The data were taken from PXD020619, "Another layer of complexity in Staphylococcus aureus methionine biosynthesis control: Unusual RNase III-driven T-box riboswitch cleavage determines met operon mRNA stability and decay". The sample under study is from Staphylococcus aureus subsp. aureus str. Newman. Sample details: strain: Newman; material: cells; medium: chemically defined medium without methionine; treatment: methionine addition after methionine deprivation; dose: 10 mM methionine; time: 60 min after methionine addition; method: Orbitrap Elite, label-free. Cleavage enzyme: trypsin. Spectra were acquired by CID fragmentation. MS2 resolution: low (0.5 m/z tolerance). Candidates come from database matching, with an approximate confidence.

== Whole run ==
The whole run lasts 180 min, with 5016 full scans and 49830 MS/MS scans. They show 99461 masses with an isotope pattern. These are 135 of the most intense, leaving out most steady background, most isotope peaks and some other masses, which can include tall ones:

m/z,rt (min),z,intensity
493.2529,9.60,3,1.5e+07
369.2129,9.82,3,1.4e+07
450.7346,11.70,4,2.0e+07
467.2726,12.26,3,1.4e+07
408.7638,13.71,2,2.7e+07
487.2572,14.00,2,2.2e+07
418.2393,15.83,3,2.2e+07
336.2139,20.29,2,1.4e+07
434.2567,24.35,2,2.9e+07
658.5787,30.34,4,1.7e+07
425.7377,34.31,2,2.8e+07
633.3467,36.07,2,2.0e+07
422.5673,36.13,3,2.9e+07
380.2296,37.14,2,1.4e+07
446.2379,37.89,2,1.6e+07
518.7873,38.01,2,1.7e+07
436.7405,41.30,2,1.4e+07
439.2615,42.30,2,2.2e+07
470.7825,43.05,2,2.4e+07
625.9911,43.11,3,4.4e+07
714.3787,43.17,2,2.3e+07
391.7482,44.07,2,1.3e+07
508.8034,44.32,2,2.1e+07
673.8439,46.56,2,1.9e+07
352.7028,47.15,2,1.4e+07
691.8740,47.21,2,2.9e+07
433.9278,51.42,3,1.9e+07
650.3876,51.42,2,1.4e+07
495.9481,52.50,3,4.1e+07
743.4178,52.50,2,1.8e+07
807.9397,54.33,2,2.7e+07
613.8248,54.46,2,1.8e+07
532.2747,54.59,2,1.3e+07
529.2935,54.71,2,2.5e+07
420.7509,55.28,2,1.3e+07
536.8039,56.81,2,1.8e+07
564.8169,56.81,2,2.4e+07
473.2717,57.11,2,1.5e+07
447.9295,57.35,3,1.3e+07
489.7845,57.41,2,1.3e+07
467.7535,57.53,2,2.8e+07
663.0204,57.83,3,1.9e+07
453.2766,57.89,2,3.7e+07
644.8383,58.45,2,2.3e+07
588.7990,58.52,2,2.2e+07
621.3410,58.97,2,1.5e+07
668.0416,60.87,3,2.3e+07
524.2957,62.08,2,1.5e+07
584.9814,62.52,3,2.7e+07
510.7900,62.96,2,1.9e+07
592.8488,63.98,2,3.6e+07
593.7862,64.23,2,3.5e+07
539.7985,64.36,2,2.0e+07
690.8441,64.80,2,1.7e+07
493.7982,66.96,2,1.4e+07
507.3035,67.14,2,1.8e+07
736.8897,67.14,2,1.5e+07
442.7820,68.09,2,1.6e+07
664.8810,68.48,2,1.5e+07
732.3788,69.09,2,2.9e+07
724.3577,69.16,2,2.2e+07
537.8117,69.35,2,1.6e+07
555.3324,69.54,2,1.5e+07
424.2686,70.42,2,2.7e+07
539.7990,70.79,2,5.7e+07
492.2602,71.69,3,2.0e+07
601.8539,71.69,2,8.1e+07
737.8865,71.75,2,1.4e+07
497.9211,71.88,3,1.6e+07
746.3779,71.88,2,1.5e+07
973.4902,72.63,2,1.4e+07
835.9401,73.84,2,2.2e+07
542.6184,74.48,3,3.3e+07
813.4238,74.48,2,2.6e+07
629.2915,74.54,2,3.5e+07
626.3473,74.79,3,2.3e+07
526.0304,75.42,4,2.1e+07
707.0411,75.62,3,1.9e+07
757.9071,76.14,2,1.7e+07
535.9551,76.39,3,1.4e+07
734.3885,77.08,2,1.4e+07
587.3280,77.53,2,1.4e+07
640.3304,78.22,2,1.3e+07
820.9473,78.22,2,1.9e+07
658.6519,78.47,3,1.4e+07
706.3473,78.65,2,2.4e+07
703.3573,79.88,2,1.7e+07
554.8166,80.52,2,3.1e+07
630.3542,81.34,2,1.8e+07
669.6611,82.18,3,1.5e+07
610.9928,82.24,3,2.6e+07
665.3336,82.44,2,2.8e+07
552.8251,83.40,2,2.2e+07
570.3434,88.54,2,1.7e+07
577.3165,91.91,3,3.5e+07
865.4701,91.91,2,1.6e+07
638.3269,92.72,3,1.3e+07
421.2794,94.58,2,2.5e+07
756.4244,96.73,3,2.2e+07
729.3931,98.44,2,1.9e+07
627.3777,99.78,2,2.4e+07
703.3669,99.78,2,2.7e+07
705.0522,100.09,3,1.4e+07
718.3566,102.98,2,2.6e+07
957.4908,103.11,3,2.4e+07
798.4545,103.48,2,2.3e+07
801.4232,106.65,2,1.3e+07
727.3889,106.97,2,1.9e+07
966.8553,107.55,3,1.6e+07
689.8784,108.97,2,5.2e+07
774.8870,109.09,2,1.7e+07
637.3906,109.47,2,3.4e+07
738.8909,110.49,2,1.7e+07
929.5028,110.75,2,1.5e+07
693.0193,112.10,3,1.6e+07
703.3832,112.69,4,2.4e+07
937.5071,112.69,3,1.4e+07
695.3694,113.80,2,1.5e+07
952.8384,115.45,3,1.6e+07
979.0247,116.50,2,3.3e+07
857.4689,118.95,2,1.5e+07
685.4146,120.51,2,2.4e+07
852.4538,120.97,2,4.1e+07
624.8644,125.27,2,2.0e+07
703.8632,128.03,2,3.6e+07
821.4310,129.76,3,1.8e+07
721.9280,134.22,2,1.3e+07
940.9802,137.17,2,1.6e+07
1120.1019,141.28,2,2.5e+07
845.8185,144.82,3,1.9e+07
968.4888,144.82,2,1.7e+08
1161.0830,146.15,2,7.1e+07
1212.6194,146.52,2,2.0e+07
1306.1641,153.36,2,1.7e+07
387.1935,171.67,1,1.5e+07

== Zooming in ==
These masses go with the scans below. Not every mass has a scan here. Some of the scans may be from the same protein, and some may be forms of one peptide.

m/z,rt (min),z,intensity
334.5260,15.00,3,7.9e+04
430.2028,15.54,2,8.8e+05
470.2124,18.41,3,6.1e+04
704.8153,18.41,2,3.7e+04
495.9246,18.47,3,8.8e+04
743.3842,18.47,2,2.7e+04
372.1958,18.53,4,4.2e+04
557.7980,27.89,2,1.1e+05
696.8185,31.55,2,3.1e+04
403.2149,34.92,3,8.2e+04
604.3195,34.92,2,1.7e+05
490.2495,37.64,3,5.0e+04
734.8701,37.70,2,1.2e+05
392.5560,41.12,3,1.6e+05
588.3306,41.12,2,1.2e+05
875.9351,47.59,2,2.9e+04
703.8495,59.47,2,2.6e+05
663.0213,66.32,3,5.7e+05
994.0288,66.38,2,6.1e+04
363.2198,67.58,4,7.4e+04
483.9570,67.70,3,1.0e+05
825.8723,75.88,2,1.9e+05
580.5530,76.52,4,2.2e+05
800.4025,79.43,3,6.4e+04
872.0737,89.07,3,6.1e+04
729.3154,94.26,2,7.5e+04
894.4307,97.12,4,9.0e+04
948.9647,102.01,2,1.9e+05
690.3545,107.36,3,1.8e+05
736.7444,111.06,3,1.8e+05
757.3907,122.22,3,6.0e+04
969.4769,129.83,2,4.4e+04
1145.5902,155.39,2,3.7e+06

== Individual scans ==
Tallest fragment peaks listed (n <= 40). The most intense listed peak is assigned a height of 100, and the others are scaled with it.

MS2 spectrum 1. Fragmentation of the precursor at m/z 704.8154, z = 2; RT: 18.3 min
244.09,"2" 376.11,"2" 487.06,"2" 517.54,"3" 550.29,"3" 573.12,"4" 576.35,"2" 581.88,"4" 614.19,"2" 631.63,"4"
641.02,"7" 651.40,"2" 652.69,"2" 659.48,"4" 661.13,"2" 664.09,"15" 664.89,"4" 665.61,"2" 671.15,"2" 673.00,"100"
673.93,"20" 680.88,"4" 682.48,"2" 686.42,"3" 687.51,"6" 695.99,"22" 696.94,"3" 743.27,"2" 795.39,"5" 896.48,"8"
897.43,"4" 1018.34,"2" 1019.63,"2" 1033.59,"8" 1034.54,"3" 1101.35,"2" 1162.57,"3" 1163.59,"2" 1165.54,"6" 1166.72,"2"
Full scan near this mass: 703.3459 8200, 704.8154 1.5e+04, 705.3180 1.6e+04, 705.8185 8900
Candidate: M(ox)VEHTEQFM(ox)PK
Reliability: almost certain
Competing matches: none found
Protein: Queuine tRNA-ribosyltransferase (tgt, A6QHI1)
Fragment matches:
mz,ion
244.09,y2
376.11,b3
581.88,y9(2+)
614.19,b5
695.99,precursor-18(2+)
743.27,b6
795.39,y6
896.48,y7
897.43,y7 M+1
1033.59,y8
1034.54,y8 M+1
1162.57,y9
1163.59,y9 M+1
1165.54,b9
1166.72,b9 M+1

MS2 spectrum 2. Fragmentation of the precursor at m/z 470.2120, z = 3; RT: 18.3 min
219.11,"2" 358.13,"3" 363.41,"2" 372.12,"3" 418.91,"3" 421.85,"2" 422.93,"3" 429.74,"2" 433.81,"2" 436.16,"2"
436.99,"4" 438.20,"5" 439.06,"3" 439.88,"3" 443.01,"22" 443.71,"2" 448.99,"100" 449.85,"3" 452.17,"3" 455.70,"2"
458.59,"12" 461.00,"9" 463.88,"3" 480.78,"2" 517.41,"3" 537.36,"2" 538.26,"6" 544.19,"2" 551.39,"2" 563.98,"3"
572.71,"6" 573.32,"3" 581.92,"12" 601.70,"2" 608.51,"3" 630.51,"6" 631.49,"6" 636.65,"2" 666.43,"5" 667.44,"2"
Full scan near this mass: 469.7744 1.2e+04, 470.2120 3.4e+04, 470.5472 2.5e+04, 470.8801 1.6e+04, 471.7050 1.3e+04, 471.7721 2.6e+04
Candidate: M(ox)VEHTEQFM(ox)PK
Reliability: almost certain
Competing matches: none found
Protein: Queuine tRNA-ribosyltransferase (tgt, A6QHI1)
Fragment matches:
mz,ion
219.11,a2
448.99,y7(2+)
538.26,y4
581.92,y9(2+)
666.43,y5
667.44,y5 M+1

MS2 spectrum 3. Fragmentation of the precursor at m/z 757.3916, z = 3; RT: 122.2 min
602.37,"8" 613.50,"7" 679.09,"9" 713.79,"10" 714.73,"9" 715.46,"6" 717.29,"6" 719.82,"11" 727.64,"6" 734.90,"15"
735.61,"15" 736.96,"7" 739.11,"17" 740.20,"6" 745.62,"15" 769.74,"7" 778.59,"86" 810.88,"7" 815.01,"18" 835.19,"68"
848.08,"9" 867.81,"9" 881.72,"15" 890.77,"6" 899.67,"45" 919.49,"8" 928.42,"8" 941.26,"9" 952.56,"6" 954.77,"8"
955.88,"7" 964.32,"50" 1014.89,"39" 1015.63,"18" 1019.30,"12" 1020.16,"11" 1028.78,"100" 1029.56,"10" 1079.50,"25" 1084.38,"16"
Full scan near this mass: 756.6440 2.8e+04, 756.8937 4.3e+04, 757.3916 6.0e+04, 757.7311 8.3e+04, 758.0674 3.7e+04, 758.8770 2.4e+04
Candidate: LTEEEISNETVAHLTEIITK
Reliability: highly likely
Competing matches: none found
Protein: Uncharacterized protein (NWMN_0141, A0A0H3KA49)
Fragment matches:
mz,ion
602.37,b5
613.50,y11(2+)
715.46,b6
719.82,y19(3+)
727.64,b13(2+)
734.90,y13(2+)
778.59,y14(2+)
835.19,y15(2+)
899.67,y16(2+)
964.32,y17(2+)
1028.78,y18(2+)
1079.50,y19(2+)

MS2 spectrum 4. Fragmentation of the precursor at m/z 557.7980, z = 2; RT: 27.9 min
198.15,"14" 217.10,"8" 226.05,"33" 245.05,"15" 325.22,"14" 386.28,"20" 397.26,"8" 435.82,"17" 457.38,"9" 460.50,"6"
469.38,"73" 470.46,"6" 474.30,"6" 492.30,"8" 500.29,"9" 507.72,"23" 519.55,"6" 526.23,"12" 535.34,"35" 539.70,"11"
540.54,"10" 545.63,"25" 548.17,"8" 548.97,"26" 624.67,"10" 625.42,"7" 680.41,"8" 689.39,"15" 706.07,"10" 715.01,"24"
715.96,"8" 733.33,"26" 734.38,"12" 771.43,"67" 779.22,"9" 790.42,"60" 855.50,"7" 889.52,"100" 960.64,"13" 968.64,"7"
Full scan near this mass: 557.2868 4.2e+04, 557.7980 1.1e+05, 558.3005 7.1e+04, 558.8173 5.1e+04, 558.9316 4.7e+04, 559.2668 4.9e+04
Candidate: (cam)-PAVTYEHIK
Reliability: more likely than not
Competing matches: none found
Protein: Queuine tRNA-ribosyltransferase (tgt, A6QHI1), if the peptide is right
Fragment matches:
mz,ion
198.15,a2
226.05,b2
325.22,b3
397.26,y3
526.23,y4
548.97,precursor-18(2+)
689.39,y5
790.42,y6
855.50,b7
889.52,y7
960.64,y8
968.64,b8

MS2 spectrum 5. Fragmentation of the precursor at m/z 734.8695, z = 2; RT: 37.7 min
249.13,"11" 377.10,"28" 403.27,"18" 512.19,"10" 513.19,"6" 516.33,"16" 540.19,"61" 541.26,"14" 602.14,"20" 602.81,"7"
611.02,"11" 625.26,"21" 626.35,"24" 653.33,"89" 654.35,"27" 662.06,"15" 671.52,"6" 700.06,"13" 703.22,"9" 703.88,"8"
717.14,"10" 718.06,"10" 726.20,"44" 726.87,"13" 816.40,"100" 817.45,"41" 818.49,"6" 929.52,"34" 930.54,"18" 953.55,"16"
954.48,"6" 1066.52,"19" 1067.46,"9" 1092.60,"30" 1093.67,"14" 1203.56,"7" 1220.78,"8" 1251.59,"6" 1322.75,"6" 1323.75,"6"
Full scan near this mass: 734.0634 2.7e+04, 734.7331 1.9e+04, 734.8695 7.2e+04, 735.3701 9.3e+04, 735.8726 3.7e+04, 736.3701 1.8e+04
Candidate: (pyro)-QHQYIYHIGQAK
Reliability: almost certain
Competing matches: none found
Protein: Uncharacterized protein (NWMN_2348, A0A0H3KAA6)
Fragment matches:
mz,ion
249.13,b2
377.10,b3
403.27,y4
512.19,a4
516.33,y5
540.19,b4
541.26,b4 M+1
611.02,y10(2+)
625.26,a5
626.35,b10(2+)
653.33,b5 or y6
662.06,b11(2+)
726.20,precursor-18(2+)
816.40,y7
817.45,y7 M+1
929.52,y8
930.54,y8 M+1
953.55,b7
954.48,b7 M+1
1066.52,b8
1067.46,b8 M+1
1092.60,y9
1093.67,y9 M+1
1203.56,y10-17
1220.78,y10
1251.59,b10
1322.75,b11
1323.75,b11 M+1

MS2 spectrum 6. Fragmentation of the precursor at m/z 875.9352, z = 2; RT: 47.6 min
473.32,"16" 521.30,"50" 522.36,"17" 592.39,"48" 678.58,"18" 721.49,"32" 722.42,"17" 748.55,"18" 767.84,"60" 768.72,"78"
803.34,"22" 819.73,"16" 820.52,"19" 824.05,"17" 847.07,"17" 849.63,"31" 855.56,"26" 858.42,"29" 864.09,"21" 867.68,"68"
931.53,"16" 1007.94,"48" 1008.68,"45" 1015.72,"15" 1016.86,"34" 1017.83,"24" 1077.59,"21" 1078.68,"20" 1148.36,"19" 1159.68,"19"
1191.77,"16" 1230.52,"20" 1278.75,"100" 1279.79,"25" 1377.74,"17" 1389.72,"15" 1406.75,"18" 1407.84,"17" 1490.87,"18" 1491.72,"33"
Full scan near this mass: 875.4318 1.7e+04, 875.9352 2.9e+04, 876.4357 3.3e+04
Candidate: SEKQSNEQVEAFLNK
Reliability: almost certain
Competing matches: none found
Protein: Uncharacterized protein (NWMN_2348, A0A0H3KAA6)
Fragment matches:
mz,ion
473.32,b4
521.30,y4
522.36,y4 M+1
592.39,y5
721.49,y6
722.42,y6 M+1
767.84,y13(2+)
803.34,b7
820.52,y7
931.53,b8
1077.59,y9
1159.68,b10
1191.77,y10
1230.52,b11
1278.75,y11
1279.79,y11 M+1
1377.74,b12
1389.72,y12-17
1406.75,y12
1407.84,y12 M+1
1490.87,b13

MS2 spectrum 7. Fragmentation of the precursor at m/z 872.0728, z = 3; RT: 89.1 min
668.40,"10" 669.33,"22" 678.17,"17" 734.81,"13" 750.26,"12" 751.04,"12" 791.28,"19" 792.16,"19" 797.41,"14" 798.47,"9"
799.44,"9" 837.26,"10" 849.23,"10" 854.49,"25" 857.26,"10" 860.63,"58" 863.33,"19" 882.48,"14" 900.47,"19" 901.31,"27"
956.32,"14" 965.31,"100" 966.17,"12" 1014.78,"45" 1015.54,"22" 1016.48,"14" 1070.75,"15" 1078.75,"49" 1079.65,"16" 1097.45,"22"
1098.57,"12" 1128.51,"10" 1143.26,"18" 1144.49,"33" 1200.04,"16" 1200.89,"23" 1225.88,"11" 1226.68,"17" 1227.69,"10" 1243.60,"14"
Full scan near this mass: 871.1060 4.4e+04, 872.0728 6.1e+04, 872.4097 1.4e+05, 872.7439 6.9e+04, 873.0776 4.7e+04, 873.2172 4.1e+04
Candidate: QSNEQVEAFLNKESQWQEEYK
Reliability: almost certain
Competing matches: none found
Protein: Uncharacterized protein (NWMN_2348, A0A0H3KAA6)
Fragment matches:
mz,ion
668.40,b6-18
678.17,y10(2+) or y5-18
734.81,y11(2+)
791.28,y12(2+)
797.41,b7-18
798.47,b7-18 M+1
882.48,y6
900.47,y14(2+)
965.31,y15(2+)
1014.78,y16(2+)
1078.75,y17(2+)
1097.45,y8
1098.57,y8 M+1
1143.26,y18(2+)
1144.49,b19-18(2+) or b19-17(2+)
1200.04,y19(2+)
1226.68,y9
1227.69,y9 M+1

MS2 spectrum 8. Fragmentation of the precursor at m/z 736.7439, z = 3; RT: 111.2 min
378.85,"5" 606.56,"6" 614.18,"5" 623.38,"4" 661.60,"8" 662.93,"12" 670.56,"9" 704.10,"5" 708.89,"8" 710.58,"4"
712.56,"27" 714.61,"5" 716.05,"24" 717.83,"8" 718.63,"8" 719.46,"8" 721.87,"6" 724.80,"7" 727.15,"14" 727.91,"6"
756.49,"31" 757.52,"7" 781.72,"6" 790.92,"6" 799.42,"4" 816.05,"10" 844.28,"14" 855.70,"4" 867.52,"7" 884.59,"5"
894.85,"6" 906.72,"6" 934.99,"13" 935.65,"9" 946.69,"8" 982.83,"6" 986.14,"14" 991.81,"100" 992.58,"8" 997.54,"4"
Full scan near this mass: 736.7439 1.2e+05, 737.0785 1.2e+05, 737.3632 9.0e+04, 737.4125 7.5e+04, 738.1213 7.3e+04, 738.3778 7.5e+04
Candidate: IILGNTYHLWLQPGNDIIK
Reliability: highly likely
Competing matches: none found
Protein: Queuine tRNA-ribosyltransferase (tgt, A6QHI1)
Fragment matches:
mz,ion
378.85,y7(2+)
606.56,b10(2+)
662.93,b11(2+)
727.15,b12(2+)
756.49,y7
867.52,y8-17
906.72,y15(2+)
934.99,y16(2+)
991.81,y17(2+)
997.54,y9

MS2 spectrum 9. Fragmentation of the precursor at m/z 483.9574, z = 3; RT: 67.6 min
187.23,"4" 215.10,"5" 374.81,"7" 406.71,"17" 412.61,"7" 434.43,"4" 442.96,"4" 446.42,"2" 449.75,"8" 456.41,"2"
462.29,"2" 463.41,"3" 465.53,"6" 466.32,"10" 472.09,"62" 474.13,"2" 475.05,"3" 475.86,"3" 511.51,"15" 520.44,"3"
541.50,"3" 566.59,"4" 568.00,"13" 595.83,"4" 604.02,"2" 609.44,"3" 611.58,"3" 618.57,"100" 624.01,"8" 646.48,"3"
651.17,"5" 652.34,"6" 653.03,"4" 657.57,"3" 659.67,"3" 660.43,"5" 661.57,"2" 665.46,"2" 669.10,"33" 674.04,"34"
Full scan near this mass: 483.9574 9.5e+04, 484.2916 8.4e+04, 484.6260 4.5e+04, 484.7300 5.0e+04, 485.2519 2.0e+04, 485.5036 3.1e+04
Candidate: LTTIHNLHFLLK
Reliability: almost certain
Competing matches: none found
Protein: Queuine tRNA-ribosyltransferase (tgt, A6QHI1)
Fragment matches:
mz,ion
215.10,b2
406.71,y10-18(3+)
442.96,y7(2+)
511.51,y8(2+)
520.44,y4
568.00,y9(2+)
595.83,b10(2+)
618.57,y10(2+)
669.10,y11(2+)

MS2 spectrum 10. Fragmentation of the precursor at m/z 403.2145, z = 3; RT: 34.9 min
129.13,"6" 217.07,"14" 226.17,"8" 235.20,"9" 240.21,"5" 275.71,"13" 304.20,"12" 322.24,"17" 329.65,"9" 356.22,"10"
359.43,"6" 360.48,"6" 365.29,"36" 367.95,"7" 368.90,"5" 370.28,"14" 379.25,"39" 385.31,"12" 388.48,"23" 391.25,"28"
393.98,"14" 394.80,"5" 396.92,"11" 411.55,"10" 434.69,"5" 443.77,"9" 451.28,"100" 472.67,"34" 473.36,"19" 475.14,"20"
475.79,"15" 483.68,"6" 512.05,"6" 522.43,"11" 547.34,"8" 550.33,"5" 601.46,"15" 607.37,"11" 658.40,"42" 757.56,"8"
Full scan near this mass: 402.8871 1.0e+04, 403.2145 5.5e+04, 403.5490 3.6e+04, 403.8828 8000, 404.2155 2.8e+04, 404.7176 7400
Candidate: KITEEGVEFR
Reliability: almost certain
Competing matches: none found
Protein: Queuine tRNA-ribosyltransferase (tgt, A6QHI1)
Fragment matches:
mz,ion
226.17,y3(2+)
275.71,y4(2+)
304.20,y5(2+) or y2-18
322.24,y2
329.65,b6(2+)
370.28,b7-18(2+)
379.25,b7(2+)
434.69,b8-18(2+)
443.77,b8(2+)
451.28,y3
483.68,y8(2+)
550.33,y4
601.46,b5
607.37,y5
658.40,b6
757.56,b7

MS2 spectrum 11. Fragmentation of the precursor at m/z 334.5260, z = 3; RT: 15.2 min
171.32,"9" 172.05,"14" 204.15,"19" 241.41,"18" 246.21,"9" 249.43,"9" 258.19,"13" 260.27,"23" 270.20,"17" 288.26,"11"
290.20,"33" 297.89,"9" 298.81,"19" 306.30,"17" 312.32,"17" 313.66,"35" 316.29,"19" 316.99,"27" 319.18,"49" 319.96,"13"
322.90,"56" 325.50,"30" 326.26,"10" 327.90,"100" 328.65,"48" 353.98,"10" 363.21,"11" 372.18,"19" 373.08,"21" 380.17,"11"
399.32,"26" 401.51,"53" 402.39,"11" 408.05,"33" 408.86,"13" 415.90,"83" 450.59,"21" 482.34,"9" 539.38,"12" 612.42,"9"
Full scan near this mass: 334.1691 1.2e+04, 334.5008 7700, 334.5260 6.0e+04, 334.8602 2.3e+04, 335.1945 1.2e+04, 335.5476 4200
Candidate: none found

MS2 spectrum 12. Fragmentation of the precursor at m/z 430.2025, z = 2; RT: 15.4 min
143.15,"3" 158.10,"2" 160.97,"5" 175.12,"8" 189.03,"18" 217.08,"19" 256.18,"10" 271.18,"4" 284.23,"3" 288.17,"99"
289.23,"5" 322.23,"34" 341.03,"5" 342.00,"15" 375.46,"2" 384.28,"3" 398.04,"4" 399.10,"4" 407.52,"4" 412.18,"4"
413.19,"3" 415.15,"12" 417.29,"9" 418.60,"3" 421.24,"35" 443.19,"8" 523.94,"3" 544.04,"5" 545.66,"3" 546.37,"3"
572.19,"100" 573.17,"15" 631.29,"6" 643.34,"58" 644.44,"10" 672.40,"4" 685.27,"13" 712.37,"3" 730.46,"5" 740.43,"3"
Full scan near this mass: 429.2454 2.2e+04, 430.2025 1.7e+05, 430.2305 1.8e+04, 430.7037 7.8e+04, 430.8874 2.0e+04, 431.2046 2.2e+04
Candidate: M(ox)S(-h2o)PEEIR
Reliability: about even
Competing matches: M(ox)S(-h2o)PEELR, about even
Protein: Queuine tRNA-ribosyltransferase (tgt, A6QHI1) (or a close relative)
Fragment matches for the leading candidate:
mz,ion
158.10,y1-17
175.12,y1
189.03,a2
217.08,b2
271.18,y2-17
288.17,y2
322.23,y5(2+)
415.15,a4
417.29,y3
421.24,precursor-18(2+)
443.19,b4
546.37,y4
572.19,b5
573.17,b5 M+1
643.34,y5
644.44,y5 M+1
685.27,b6
712.37,y6

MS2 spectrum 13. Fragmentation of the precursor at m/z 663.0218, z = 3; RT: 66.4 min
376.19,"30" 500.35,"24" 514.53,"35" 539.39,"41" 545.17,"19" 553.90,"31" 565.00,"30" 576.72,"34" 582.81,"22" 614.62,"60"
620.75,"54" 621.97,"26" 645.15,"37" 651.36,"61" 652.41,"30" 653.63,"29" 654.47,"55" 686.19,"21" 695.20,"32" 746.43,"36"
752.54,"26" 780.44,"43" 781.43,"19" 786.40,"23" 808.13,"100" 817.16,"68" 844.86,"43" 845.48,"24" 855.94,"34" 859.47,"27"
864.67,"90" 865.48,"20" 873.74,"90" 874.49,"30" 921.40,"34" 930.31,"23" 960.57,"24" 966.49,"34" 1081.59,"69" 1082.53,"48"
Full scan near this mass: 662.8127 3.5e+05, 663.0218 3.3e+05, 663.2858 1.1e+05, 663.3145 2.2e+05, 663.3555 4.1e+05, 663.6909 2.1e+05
Candidate: GAILEDKYHTLIQQTEK
Reliability: almost certain
Competing matches: none found
Protein: Uncharacterized protein (NWMN_2348, A0A0H3KAA6)
Fragment matches:
mz,ion
514.53,b9(2+)
545.17,y13(3+)
565.00,b10(2+)
582.81,y14(3+)
695.20,y11(2+)
746.43,y6
752.54,y12(2+)
817.16,y13(2+)
859.47,y7
873.74,y14(2+)
930.31,y15(2+)
960.57,y8

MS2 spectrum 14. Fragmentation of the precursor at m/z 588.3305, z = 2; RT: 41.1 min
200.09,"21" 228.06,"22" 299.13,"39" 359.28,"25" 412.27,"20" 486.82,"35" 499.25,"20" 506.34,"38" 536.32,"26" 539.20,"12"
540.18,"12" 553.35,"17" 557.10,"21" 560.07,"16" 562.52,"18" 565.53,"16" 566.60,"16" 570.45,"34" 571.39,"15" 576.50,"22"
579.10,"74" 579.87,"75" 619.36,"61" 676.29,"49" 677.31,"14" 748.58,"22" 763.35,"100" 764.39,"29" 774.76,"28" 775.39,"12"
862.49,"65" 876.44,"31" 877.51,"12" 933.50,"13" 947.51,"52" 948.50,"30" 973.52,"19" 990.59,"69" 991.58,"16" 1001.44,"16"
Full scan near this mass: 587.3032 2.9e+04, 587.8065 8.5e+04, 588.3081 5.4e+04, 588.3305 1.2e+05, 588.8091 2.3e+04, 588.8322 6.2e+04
Candidate: GKQNELFAIR
Reliability: almost certain
Competing matches: none found
Protein: Uncharacterized protein (NWMN_0141, A0A0H3KA49)
Fragment matches:
mz,ion
359.28,y3
506.34,y4
539.20,b5-18
560.07,y9(2+)
579.10,precursor-18(2+)
619.36,y5
748.58,y6
862.49,y7
973.52,y8-17
990.59,y8
991.58,y8 M+1
1001.44,b9

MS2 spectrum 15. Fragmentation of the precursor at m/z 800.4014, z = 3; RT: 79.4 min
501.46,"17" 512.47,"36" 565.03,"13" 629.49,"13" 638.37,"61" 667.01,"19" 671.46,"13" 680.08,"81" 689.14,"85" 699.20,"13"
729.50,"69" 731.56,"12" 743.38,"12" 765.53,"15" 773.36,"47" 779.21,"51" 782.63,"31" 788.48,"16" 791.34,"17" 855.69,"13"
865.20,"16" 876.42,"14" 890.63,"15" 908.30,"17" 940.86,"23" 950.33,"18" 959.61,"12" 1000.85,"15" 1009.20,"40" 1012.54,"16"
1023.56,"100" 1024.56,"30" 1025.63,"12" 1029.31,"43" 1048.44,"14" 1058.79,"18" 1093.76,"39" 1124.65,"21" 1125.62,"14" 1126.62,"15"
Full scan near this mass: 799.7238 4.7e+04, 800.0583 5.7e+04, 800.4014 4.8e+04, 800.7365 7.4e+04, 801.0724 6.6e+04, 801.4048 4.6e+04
Candidate: LGIVHTPHGSFETPMFM(ox)PVGTK
Reliability: about even
Competing matches: LGIVHTPHGSFETPM(ox)FMPVGTK, less likely
Protein: Queuine tRNA-ribosyltransferase (tgt, A6QHI1)
Fragment matches for the leading candidate:
mz,ion
501.46,y5
512.47,y9(2+)
565.03,b11-18(2+)
629.49,b12-18(2+)
638.37,b12(2+)
680.08,b13-18(2+)
689.14,b13(2+)
699.20,b19(3+)
773.36,y14(2+)
855.69,b8
876.42,b16(2+)
940.86,y17(2+)
950.33,b17(2+)
1009.20,y18(2+)
1023.56,y9
1024.56,y9 M+1
1048.44,b19(2+)
1058.79,y19(2+)
1124.65,y10
1125.62,y10 M+1

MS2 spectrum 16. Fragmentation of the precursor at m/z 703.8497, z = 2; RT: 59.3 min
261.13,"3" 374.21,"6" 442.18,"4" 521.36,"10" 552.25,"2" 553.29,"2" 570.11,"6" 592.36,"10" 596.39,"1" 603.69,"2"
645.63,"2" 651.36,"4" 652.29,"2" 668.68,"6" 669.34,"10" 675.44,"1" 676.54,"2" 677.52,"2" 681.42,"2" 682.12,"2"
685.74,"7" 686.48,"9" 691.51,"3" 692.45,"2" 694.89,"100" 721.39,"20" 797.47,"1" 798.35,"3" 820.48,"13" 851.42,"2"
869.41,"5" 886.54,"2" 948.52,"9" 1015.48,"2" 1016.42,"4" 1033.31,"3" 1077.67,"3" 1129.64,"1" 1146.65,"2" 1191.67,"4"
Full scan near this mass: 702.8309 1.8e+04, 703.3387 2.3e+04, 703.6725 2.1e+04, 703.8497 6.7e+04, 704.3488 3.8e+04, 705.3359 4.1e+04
Against scan 6, the neutral mass is about 344.17 Da lighter. The peaks in common include scan 6's y4, y5, y6, y7, y9 and y10. Moved by the same mass: that scan's b13 to 1146.65 (b10 here).
Candidate: QSNEQVEAFLNK
Reliability: almost certain
Competing matches: none found
Protein: Uncharacterized protein (NWMN_2348, A0A0H3KAA6)
Fragment matches:
mz,ion
261.13,y2
374.21,y3
442.18,b4-17
521.36,y4
570.11,b5-17
592.36,y5
669.34,b6-17
686.48,b6
694.89,precursor-18(2+)
721.39,y6
798.35,b7-17
820.48,y7
869.41,b8-17
948.52,y8
1015.48,b9-18
1016.42,b9-17
1077.67,y9
1146.65,b10
1191.67,y10

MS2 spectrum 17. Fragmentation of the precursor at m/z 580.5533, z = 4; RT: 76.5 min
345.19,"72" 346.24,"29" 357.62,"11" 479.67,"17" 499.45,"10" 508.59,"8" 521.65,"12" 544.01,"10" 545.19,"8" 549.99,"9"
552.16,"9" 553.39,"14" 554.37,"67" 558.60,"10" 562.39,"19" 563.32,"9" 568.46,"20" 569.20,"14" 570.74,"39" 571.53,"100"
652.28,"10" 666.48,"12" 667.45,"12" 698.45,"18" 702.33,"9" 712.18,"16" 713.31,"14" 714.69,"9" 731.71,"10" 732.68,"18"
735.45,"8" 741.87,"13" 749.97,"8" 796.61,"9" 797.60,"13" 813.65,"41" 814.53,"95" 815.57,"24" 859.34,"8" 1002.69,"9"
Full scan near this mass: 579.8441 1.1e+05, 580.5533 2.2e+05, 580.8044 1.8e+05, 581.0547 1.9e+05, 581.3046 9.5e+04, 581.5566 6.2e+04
Candidate: not identified

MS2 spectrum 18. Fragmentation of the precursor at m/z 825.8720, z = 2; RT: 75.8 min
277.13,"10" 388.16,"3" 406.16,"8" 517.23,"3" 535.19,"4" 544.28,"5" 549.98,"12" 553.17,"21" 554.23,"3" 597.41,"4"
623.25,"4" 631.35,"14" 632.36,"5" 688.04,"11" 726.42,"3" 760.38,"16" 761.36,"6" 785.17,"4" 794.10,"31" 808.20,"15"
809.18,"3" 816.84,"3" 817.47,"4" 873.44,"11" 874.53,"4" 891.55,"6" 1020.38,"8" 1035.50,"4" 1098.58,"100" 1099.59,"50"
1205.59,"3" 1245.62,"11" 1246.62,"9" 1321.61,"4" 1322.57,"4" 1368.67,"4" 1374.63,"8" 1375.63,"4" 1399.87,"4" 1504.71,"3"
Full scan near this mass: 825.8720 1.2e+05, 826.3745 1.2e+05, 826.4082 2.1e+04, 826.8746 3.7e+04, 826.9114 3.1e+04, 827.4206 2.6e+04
Candidate: FEEM(ox)PQLESSFYK
Reliability: almost certain
Competing matches: none found
Protein: Uncharacterized protein (NWMN_2348, A0A0H3KAA6)
Fragment matches:
mz,ion
277.13,b2
388.16,b3-18
406.16,b3
535.19,b4-18
544.28,y4
549.98,y9(2+)
553.17,b4
554.23,b4 M+1
623.25,y10(2+)
631.35,y5
688.04,y11(2+)
760.38,y6
816.84,precursor-18(2+)
873.44,y7
874.53,y7 M+1
891.55,b7
1020.38,b8
1098.58,y9
1099.59,y9 M+1
1245.62,y10
1246.62,y10 M+1
1374.63,y11
1375.63,y11 M+1
1504.71,b12

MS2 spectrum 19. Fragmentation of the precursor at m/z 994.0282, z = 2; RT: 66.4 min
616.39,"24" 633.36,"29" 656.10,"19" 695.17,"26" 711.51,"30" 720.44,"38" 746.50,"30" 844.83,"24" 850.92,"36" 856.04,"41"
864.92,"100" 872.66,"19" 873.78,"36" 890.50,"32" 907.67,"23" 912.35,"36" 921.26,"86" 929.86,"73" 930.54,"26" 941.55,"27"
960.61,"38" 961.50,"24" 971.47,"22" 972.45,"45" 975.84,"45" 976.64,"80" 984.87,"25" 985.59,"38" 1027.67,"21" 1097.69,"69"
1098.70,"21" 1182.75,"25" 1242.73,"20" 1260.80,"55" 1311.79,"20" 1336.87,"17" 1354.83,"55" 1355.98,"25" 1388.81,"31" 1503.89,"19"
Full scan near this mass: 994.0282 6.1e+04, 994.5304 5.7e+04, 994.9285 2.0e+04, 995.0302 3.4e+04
Same neutral mass as scan 13, in a different charge state and at about the same time. Shared peaks include that scan's y6, y8, y11(2+) and y14(2+).
Candidate: GAILEDKYHTLIQQTEK
Reliability: almost certain
Competing matches: none found
Protein: Uncharacterized protein (NWMN_2348, A0A0H3KAA6)
Fragment matches:
mz,ion
616.39,y5-17
633.36,y5
695.17,y11(2+)
746.50,y6
872.66,b8-18
873.78,y14(2+)
890.50,b8
921.26,b16(2+) or y15-18(2+)
960.61,y8
961.50,y8 M+1
984.87,precursor-18(2+)
1027.67,b9
1097.69,y9
1098.70,y9 M+1
1242.73,y10-18
1260.80,y10
1336.87,b12-18
1354.83,b12
1355.98,b12 M+1
1388.81,y11
1503.89,y12

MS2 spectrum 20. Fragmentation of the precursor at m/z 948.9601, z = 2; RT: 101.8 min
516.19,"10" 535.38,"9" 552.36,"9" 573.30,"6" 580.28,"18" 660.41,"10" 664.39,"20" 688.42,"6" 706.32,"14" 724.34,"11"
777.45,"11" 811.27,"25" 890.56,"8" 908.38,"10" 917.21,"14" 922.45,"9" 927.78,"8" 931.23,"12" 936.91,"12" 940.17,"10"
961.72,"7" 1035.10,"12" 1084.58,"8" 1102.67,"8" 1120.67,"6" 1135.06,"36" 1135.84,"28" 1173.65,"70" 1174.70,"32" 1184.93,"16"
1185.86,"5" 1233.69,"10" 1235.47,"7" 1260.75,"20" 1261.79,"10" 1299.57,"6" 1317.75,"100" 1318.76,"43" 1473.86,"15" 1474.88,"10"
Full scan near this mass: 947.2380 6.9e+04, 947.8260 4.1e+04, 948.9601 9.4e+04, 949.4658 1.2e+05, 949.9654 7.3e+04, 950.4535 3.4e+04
Candidate: YLM(ox)GVGSPDALIEC(cam)SIR
Reliability: almost certain
Competing matches: none found
Protein: Queuine tRNA-ribosyltransferase (tgt, A6QHI1)
Fragment matches:
mz,ion
535.38,y4
552.36,a5
580.28,b5
664.39,y5
706.32,b7-18
724.34,b7
777.45,y6
811.27,y15(2+)
890.56,y7
940.17,precursor-18(2+)
961.72,y8
1102.67,b11-18
1120.67,b11
1173.65,y10
1174.70,y10 M+1
1233.69,b12
1260.75,y11
1261.79,y11 M+1
1299.57,y12-18
1317.75,y12
1318.76,y12 M+1
1473.86,y14
1474.88,y14 M+1

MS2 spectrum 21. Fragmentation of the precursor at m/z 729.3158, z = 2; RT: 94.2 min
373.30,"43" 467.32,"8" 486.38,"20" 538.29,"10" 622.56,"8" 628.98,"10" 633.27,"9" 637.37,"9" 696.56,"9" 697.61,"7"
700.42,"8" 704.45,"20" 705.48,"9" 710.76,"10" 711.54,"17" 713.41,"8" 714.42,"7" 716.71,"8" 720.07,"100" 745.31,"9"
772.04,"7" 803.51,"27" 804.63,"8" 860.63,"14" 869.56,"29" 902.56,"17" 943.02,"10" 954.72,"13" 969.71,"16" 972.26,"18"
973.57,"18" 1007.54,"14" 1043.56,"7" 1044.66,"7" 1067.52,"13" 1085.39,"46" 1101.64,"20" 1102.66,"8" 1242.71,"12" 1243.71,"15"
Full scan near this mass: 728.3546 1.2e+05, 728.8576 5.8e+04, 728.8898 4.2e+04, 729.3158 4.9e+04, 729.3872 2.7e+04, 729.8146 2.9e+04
Candidate: GM(ox)DMFDC(cam)VLPTR
Reliability: about even
Competing matches: GMDM(ox)FDC(cam)VLPTR, about even
Protein: Queuine tRNA-ribosyltransferase (tgt, A6QHI1)
Fragment matches for the leading candidate:
mz,ion
373.30,y3
486.38,y4
713.41,b6
720.07,precursor-18(2+)
745.31,y6
972.26,b8
1007.54,y8
1067.52,b9-18
1085.39,b9

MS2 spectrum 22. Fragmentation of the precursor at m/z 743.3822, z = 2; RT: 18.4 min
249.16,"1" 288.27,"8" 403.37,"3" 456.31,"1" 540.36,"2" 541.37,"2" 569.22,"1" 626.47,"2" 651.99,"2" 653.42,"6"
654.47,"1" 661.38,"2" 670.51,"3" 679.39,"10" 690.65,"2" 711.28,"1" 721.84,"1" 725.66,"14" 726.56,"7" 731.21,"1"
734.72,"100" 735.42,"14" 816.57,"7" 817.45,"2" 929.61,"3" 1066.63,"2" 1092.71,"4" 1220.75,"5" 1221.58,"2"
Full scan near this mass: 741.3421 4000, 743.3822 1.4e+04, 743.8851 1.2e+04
Against scan 5, the neutral mass is about 17.03 Da heavier. Shared peaks include that scan's y4, y8, y9 and y10.
Candidate: QHQYIYHIGQAK
Reliability: almost certain
Competing matches: none found
Protein: Uncharacterized protein (NWMN_2348, A0A0H3KAA6)
Fragment matches:
mz,ion
249.16,b2-17
403.37,y4
540.36,b4-17
670.51,b5
679.39,y11(2+)
734.72,precursor-18(2+)
929.61,y8
1066.63,b8-17
1092.71,y9
1220.75,y10
1221.58,y10 M+1

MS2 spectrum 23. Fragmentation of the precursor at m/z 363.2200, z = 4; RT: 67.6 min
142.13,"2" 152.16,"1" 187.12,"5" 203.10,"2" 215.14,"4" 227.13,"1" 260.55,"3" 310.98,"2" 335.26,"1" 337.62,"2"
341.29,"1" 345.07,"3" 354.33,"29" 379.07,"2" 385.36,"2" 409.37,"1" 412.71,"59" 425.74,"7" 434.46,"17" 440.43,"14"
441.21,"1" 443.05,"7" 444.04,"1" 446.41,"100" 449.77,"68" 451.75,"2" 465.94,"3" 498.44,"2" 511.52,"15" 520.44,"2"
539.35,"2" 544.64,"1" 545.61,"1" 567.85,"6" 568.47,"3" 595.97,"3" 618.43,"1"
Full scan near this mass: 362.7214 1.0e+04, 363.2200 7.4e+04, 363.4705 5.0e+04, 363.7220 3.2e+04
Same neutral mass as scan 9, in a different charge state and at about the same time. The peaks in common include scan 9's b2, b10(2+), y7(2+), y8(2+) and y9(2+).
Candidate: LTTIHNLHFLLK
Reliability: almost certain
Competing matches: none found
Protein: Queuine tRNA-ribosyltransferase (tgt, A6QHI1)
Fragment matches:
mz,ion
215.14,b2
354.33,b9-18(3+) or b9-17(3+)
412.71,y10(3+)
434.46,y7-17(2+)
440.43,y11-18(3+)
443.05,y7(2+)
446.41,y11(3+)
465.94,b8(2+)
511.52,y8(2+)
539.35,b9(2+)
567.85,y9(2+)
595.97,b10(2+)

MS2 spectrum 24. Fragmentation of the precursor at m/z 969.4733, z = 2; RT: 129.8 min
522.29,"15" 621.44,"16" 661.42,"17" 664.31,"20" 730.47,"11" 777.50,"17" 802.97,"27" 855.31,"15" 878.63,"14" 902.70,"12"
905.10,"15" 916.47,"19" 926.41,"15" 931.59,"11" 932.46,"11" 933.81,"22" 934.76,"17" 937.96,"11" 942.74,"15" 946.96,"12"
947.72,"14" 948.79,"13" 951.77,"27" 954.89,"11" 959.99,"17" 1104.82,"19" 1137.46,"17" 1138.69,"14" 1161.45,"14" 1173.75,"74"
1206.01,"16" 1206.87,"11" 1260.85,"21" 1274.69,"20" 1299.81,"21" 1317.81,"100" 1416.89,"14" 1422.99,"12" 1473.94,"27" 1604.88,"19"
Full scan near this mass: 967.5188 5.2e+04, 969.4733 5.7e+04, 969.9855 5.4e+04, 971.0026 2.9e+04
Against scan 20, the neutral mass is about 41.03 Da heavier. Shared peaks include scan 20's y5, y6, y10, y11, y12 and y14. Moved by the same mass: scan 20's b5 to 621.44, b12 to 1274.69.
Candidate: (cam)-YLMGVGSPDALIEC(cam)SIR
Reliability: more likely than not
Competing matches: none found
Protein: Queuine tRNA-ribosyltransferase (tgt, A6QHI1), if the peptide is right
Fragment matches:
mz,ion
522.29,b4
621.44,b5
664.31,y5
777.50,y6
802.97,y15(2+)
1173.75,y10
1260.85,y11
1274.69,b12
1299.81,y12-18
1317.81,y12
1416.89,y13
1473.94,y14
1604.88,y15

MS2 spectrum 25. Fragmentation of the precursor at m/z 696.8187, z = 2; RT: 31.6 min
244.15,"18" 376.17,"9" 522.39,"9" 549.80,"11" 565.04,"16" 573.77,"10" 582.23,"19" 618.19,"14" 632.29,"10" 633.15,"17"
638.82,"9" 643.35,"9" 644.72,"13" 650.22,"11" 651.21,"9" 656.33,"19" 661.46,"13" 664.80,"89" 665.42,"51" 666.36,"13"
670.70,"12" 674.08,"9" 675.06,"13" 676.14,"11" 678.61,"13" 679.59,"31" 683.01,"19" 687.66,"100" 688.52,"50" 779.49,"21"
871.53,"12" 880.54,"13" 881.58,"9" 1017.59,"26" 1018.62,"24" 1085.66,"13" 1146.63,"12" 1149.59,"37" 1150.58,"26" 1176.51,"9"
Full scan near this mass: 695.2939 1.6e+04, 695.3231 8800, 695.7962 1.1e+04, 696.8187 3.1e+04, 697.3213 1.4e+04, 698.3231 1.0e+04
Against scan 1, the neutral mass is about 15.99 Da lighter. The peaks in common include scan 1's b3 and y2. Shifted by that mass: that scan's b9 to 1149.59, y6 to 779.49, y7 to 880.54, y8 to 1017.59, y9 to 1146.63.
Candidate: M(ox)VEHTEQFMPK
Reliability: almost certain
Competing matches: none found
Protein: Queuine tRNA-ribosyltransferase (tgt, A6QHI1)
Fragment matches:
mz,ion
244.15,y2
376.17,b3
522.39,y4
565.04,y9-18(2+)
573.77,y9(2+)
687.66,precursor-18(2+)
779.49,y6
871.53,b7
880.54,y7
881.58,y7 M+1
1017.59,y8
1146.63,y9
1149.59,b9
1150.58,b9 M+1

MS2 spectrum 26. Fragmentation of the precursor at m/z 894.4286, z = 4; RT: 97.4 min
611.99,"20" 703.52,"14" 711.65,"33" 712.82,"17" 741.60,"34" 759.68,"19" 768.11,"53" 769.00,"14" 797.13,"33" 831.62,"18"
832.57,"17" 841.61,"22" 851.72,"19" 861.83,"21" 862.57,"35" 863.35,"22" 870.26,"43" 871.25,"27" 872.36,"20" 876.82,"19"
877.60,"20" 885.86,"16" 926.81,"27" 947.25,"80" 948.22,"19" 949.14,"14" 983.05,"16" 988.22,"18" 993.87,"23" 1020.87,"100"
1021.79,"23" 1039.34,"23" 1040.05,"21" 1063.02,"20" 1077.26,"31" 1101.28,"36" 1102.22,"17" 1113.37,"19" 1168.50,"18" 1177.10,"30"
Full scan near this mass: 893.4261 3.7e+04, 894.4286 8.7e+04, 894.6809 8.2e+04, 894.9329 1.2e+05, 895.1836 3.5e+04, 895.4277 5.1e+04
Candidate: C(cam)LDAHQRPEDQALFGIIQ(deam)GGEYEDLREQSAK
Reliability: less likely
Competing matches: C(cam)LDAHQRPEDQ(deam)ALFGIIQGGEYEDLREQSAK, less likely; C(cam)LDAHQRPEDQALFGIIQGGEYEDLREQSAK with an M+1 precursor, less likely; C(cam)LDAHQRPEDQALFGIIQGGEYEDLREQ(deam)SAK, less likely
Protein: Queuine tRNA-ribosyltransferase (tgt, A6QHI1), if the peptide is right
Fragment matches for the leading candidate:
mz,ion
611.99,b10(2+)
711.65,b12(2+)
741.60,y13(2+)
768.11,b13(2+)
831.62,y7
841.61,b14(2+)
862.57,y15(2+)
870.26,b15(2+)
926.81,b16(2+)
983.05,b17(2+)
1020.87,y18(2+)
1039.34,y27(3+) or b18-17(2+)
1063.02,y28(3+)
1077.26,y19(2+)
1101.28,y29(3+)
1113.37,y20(2+)
1177.10,y21(2+)

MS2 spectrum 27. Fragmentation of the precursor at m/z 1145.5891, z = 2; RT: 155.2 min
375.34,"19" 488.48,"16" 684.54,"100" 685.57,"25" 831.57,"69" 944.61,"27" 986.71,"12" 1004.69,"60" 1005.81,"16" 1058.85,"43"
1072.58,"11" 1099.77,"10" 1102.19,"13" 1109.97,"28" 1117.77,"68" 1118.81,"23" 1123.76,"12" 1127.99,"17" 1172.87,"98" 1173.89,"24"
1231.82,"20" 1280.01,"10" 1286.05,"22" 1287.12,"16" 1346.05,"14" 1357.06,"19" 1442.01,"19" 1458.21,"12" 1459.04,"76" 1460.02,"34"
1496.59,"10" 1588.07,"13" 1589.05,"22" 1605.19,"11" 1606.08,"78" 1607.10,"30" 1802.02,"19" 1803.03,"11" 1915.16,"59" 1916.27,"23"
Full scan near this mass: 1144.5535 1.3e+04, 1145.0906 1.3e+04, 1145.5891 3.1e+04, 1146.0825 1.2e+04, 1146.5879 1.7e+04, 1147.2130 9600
Candidate: DALEVFEEAINNIM(ox)PVLEVK with an M+1 precursor
Reliability: highly likely
Competing matches: none found
Protein: Small ribosomal subunit protein uS7 (rpsG, A6QEJ8)
Fragment matches:
mz,ion
375.34,y3
488.48,y4
684.54,y6
685.57,y6 M+1
831.57,y7
944.61,y8
986.71,b9-18
1004.69,b9
1005.81,b9 M+1
1058.85,y9
1099.77,b10-18
1117.77,b10
1118.81,b10 M+1
1172.87,y10
1173.89,y10 M+1
1231.82,b11
1286.05,y11
1287.12,y11 M+1
1346.05,b12
1357.06,y12
1442.01,b13-17
1459.04,b13
1460.02,b13 M+1
1588.07,b14-18
1589.05,b14-17
1606.08,b14
1607.10,b14 M+1
1802.02,b16
1803.03,b16 M+1
1915.16,b17
1916.27,b17 M+1

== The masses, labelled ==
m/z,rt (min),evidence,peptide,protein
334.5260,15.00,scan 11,not assigned,-
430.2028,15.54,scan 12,M(ox)S(-h2o)PEEIR (I or L uncertain),tgt (or a close relative)
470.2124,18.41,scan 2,M(ox)VEHTEQFM(ox)PK,tgt
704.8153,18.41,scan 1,M(ox)VEHTEQFM(ox)PK,tgt
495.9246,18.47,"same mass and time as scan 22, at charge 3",QHQYIYHIGQAK,Uncharacterized protein (A0A0H3KAA6)
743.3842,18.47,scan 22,QHQYIYHIGQAK,Uncharacterized protein (A0A0H3KAA6)
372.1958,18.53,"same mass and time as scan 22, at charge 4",QHQYIYHIGQAK,Uncharacterized protein (A0A0H3KAA6)
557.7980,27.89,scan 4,(cam)-PAVTYEHIK (uncertain),"tgt, if the peptide is right"
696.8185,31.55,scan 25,M(ox)VEHTEQFMPK,tgt
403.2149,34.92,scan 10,KITEEGVEFR,tgt
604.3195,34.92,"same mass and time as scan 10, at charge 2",KITEEGVEFR,tgt
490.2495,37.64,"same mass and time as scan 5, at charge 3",(pyro)-QHQYIYHIGQAK,Uncharacterized protein (A0A0H3KAA6)
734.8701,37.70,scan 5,(pyro)-QHQYIYHIGQAK,Uncharacterized protein (A0A0H3KAA6)
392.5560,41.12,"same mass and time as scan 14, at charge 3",GKQNELFAIR,Uncharacterized protein (A0A0H3KA49)
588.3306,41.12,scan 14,GKQNELFAIR,Uncharacterized protein (A0A0H3KA49)
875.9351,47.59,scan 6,SEKQSNEQVEAFLNK,Uncharacterized protein (A0A0H3KAA6)
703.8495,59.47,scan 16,QSNEQVEAFLNK,Uncharacterized protein (A0A0H3KAA6)
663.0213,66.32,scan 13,GAILEDKYHTLIQQTEK,Uncharacterized protein (A0A0H3KAA6)
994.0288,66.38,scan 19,GAILEDKYHTLIQQTEK,Uncharacterized protein (A0A0H3KAA6)
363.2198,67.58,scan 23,LTTIHNLHFLLK,tgt
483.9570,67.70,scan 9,LTTIHNLHFLLK,tgt
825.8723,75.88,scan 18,FEEM(ox)PQLESSFYK,Uncharacterized protein (A0A0H3KAA6)
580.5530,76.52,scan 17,not assigned,-
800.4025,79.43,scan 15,LGIVHTPHGSFETPMFM(ox)PVGTK (site uncertain),tgt
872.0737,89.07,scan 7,QSNEQVEAFLNKESQWQEEYK,Uncharacterized protein (A0A0H3KAA6)
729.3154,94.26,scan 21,GM(ox)DMFDC(cam)VLPTR (site uncertain),tgt
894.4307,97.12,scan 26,C(cam)LDAHQRPEDQALFGIIQ(deam)GGEYEDLREQSAK (only a guess),"tgt, if the peptide is right"
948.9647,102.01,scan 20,YLM(ox)GVGSPDALIEC(cam)SIR,tgt
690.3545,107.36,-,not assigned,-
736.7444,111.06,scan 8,IILGNTYHLWLQPGNDIIK,tgt
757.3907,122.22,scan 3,LTEEEISNETVAHLTEIITK,Uncharacterized protein (A0A0H3KA49)
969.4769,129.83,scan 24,(cam)-YLMGVGSPDALIEC(cam)SIR (uncertain),"tgt, if the peptide is right"
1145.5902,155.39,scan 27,DALEVFEEAINNIM(ox)PVLEVK with an M+1 precursor,rpsG

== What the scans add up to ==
- Scans 1, 2, 8, 9, 10, 12, 15, 20, 21, 23 and 25: 8 peptides of Queuine tRNA-ribosyltransferase (tgt, A6QHI1). These scans cover residues 19-40, 46-52, 58-76, 108-117, 231-241, 246-274 and 333-344 of its 379 residues. 1 of the peptides could also come from a close relative. Scans 4, 24 and 26 may belong here too.
- Scans 3 and 14: 2 peptides of Uncharacterized protein (NWMN_0141, A0A0H3KA49). These scans cover residues 8-17 and 64-83 of its 307 residues.
- Scans 5, 6, 7, 13, 16, 18, 19 and 22: 6 peptides of Uncharacterized protein (NWMN_2348, A0A0H3KAA6). These scans cover residues 2-25, 72-88, 145-157 and 163-174 of its 199 residues.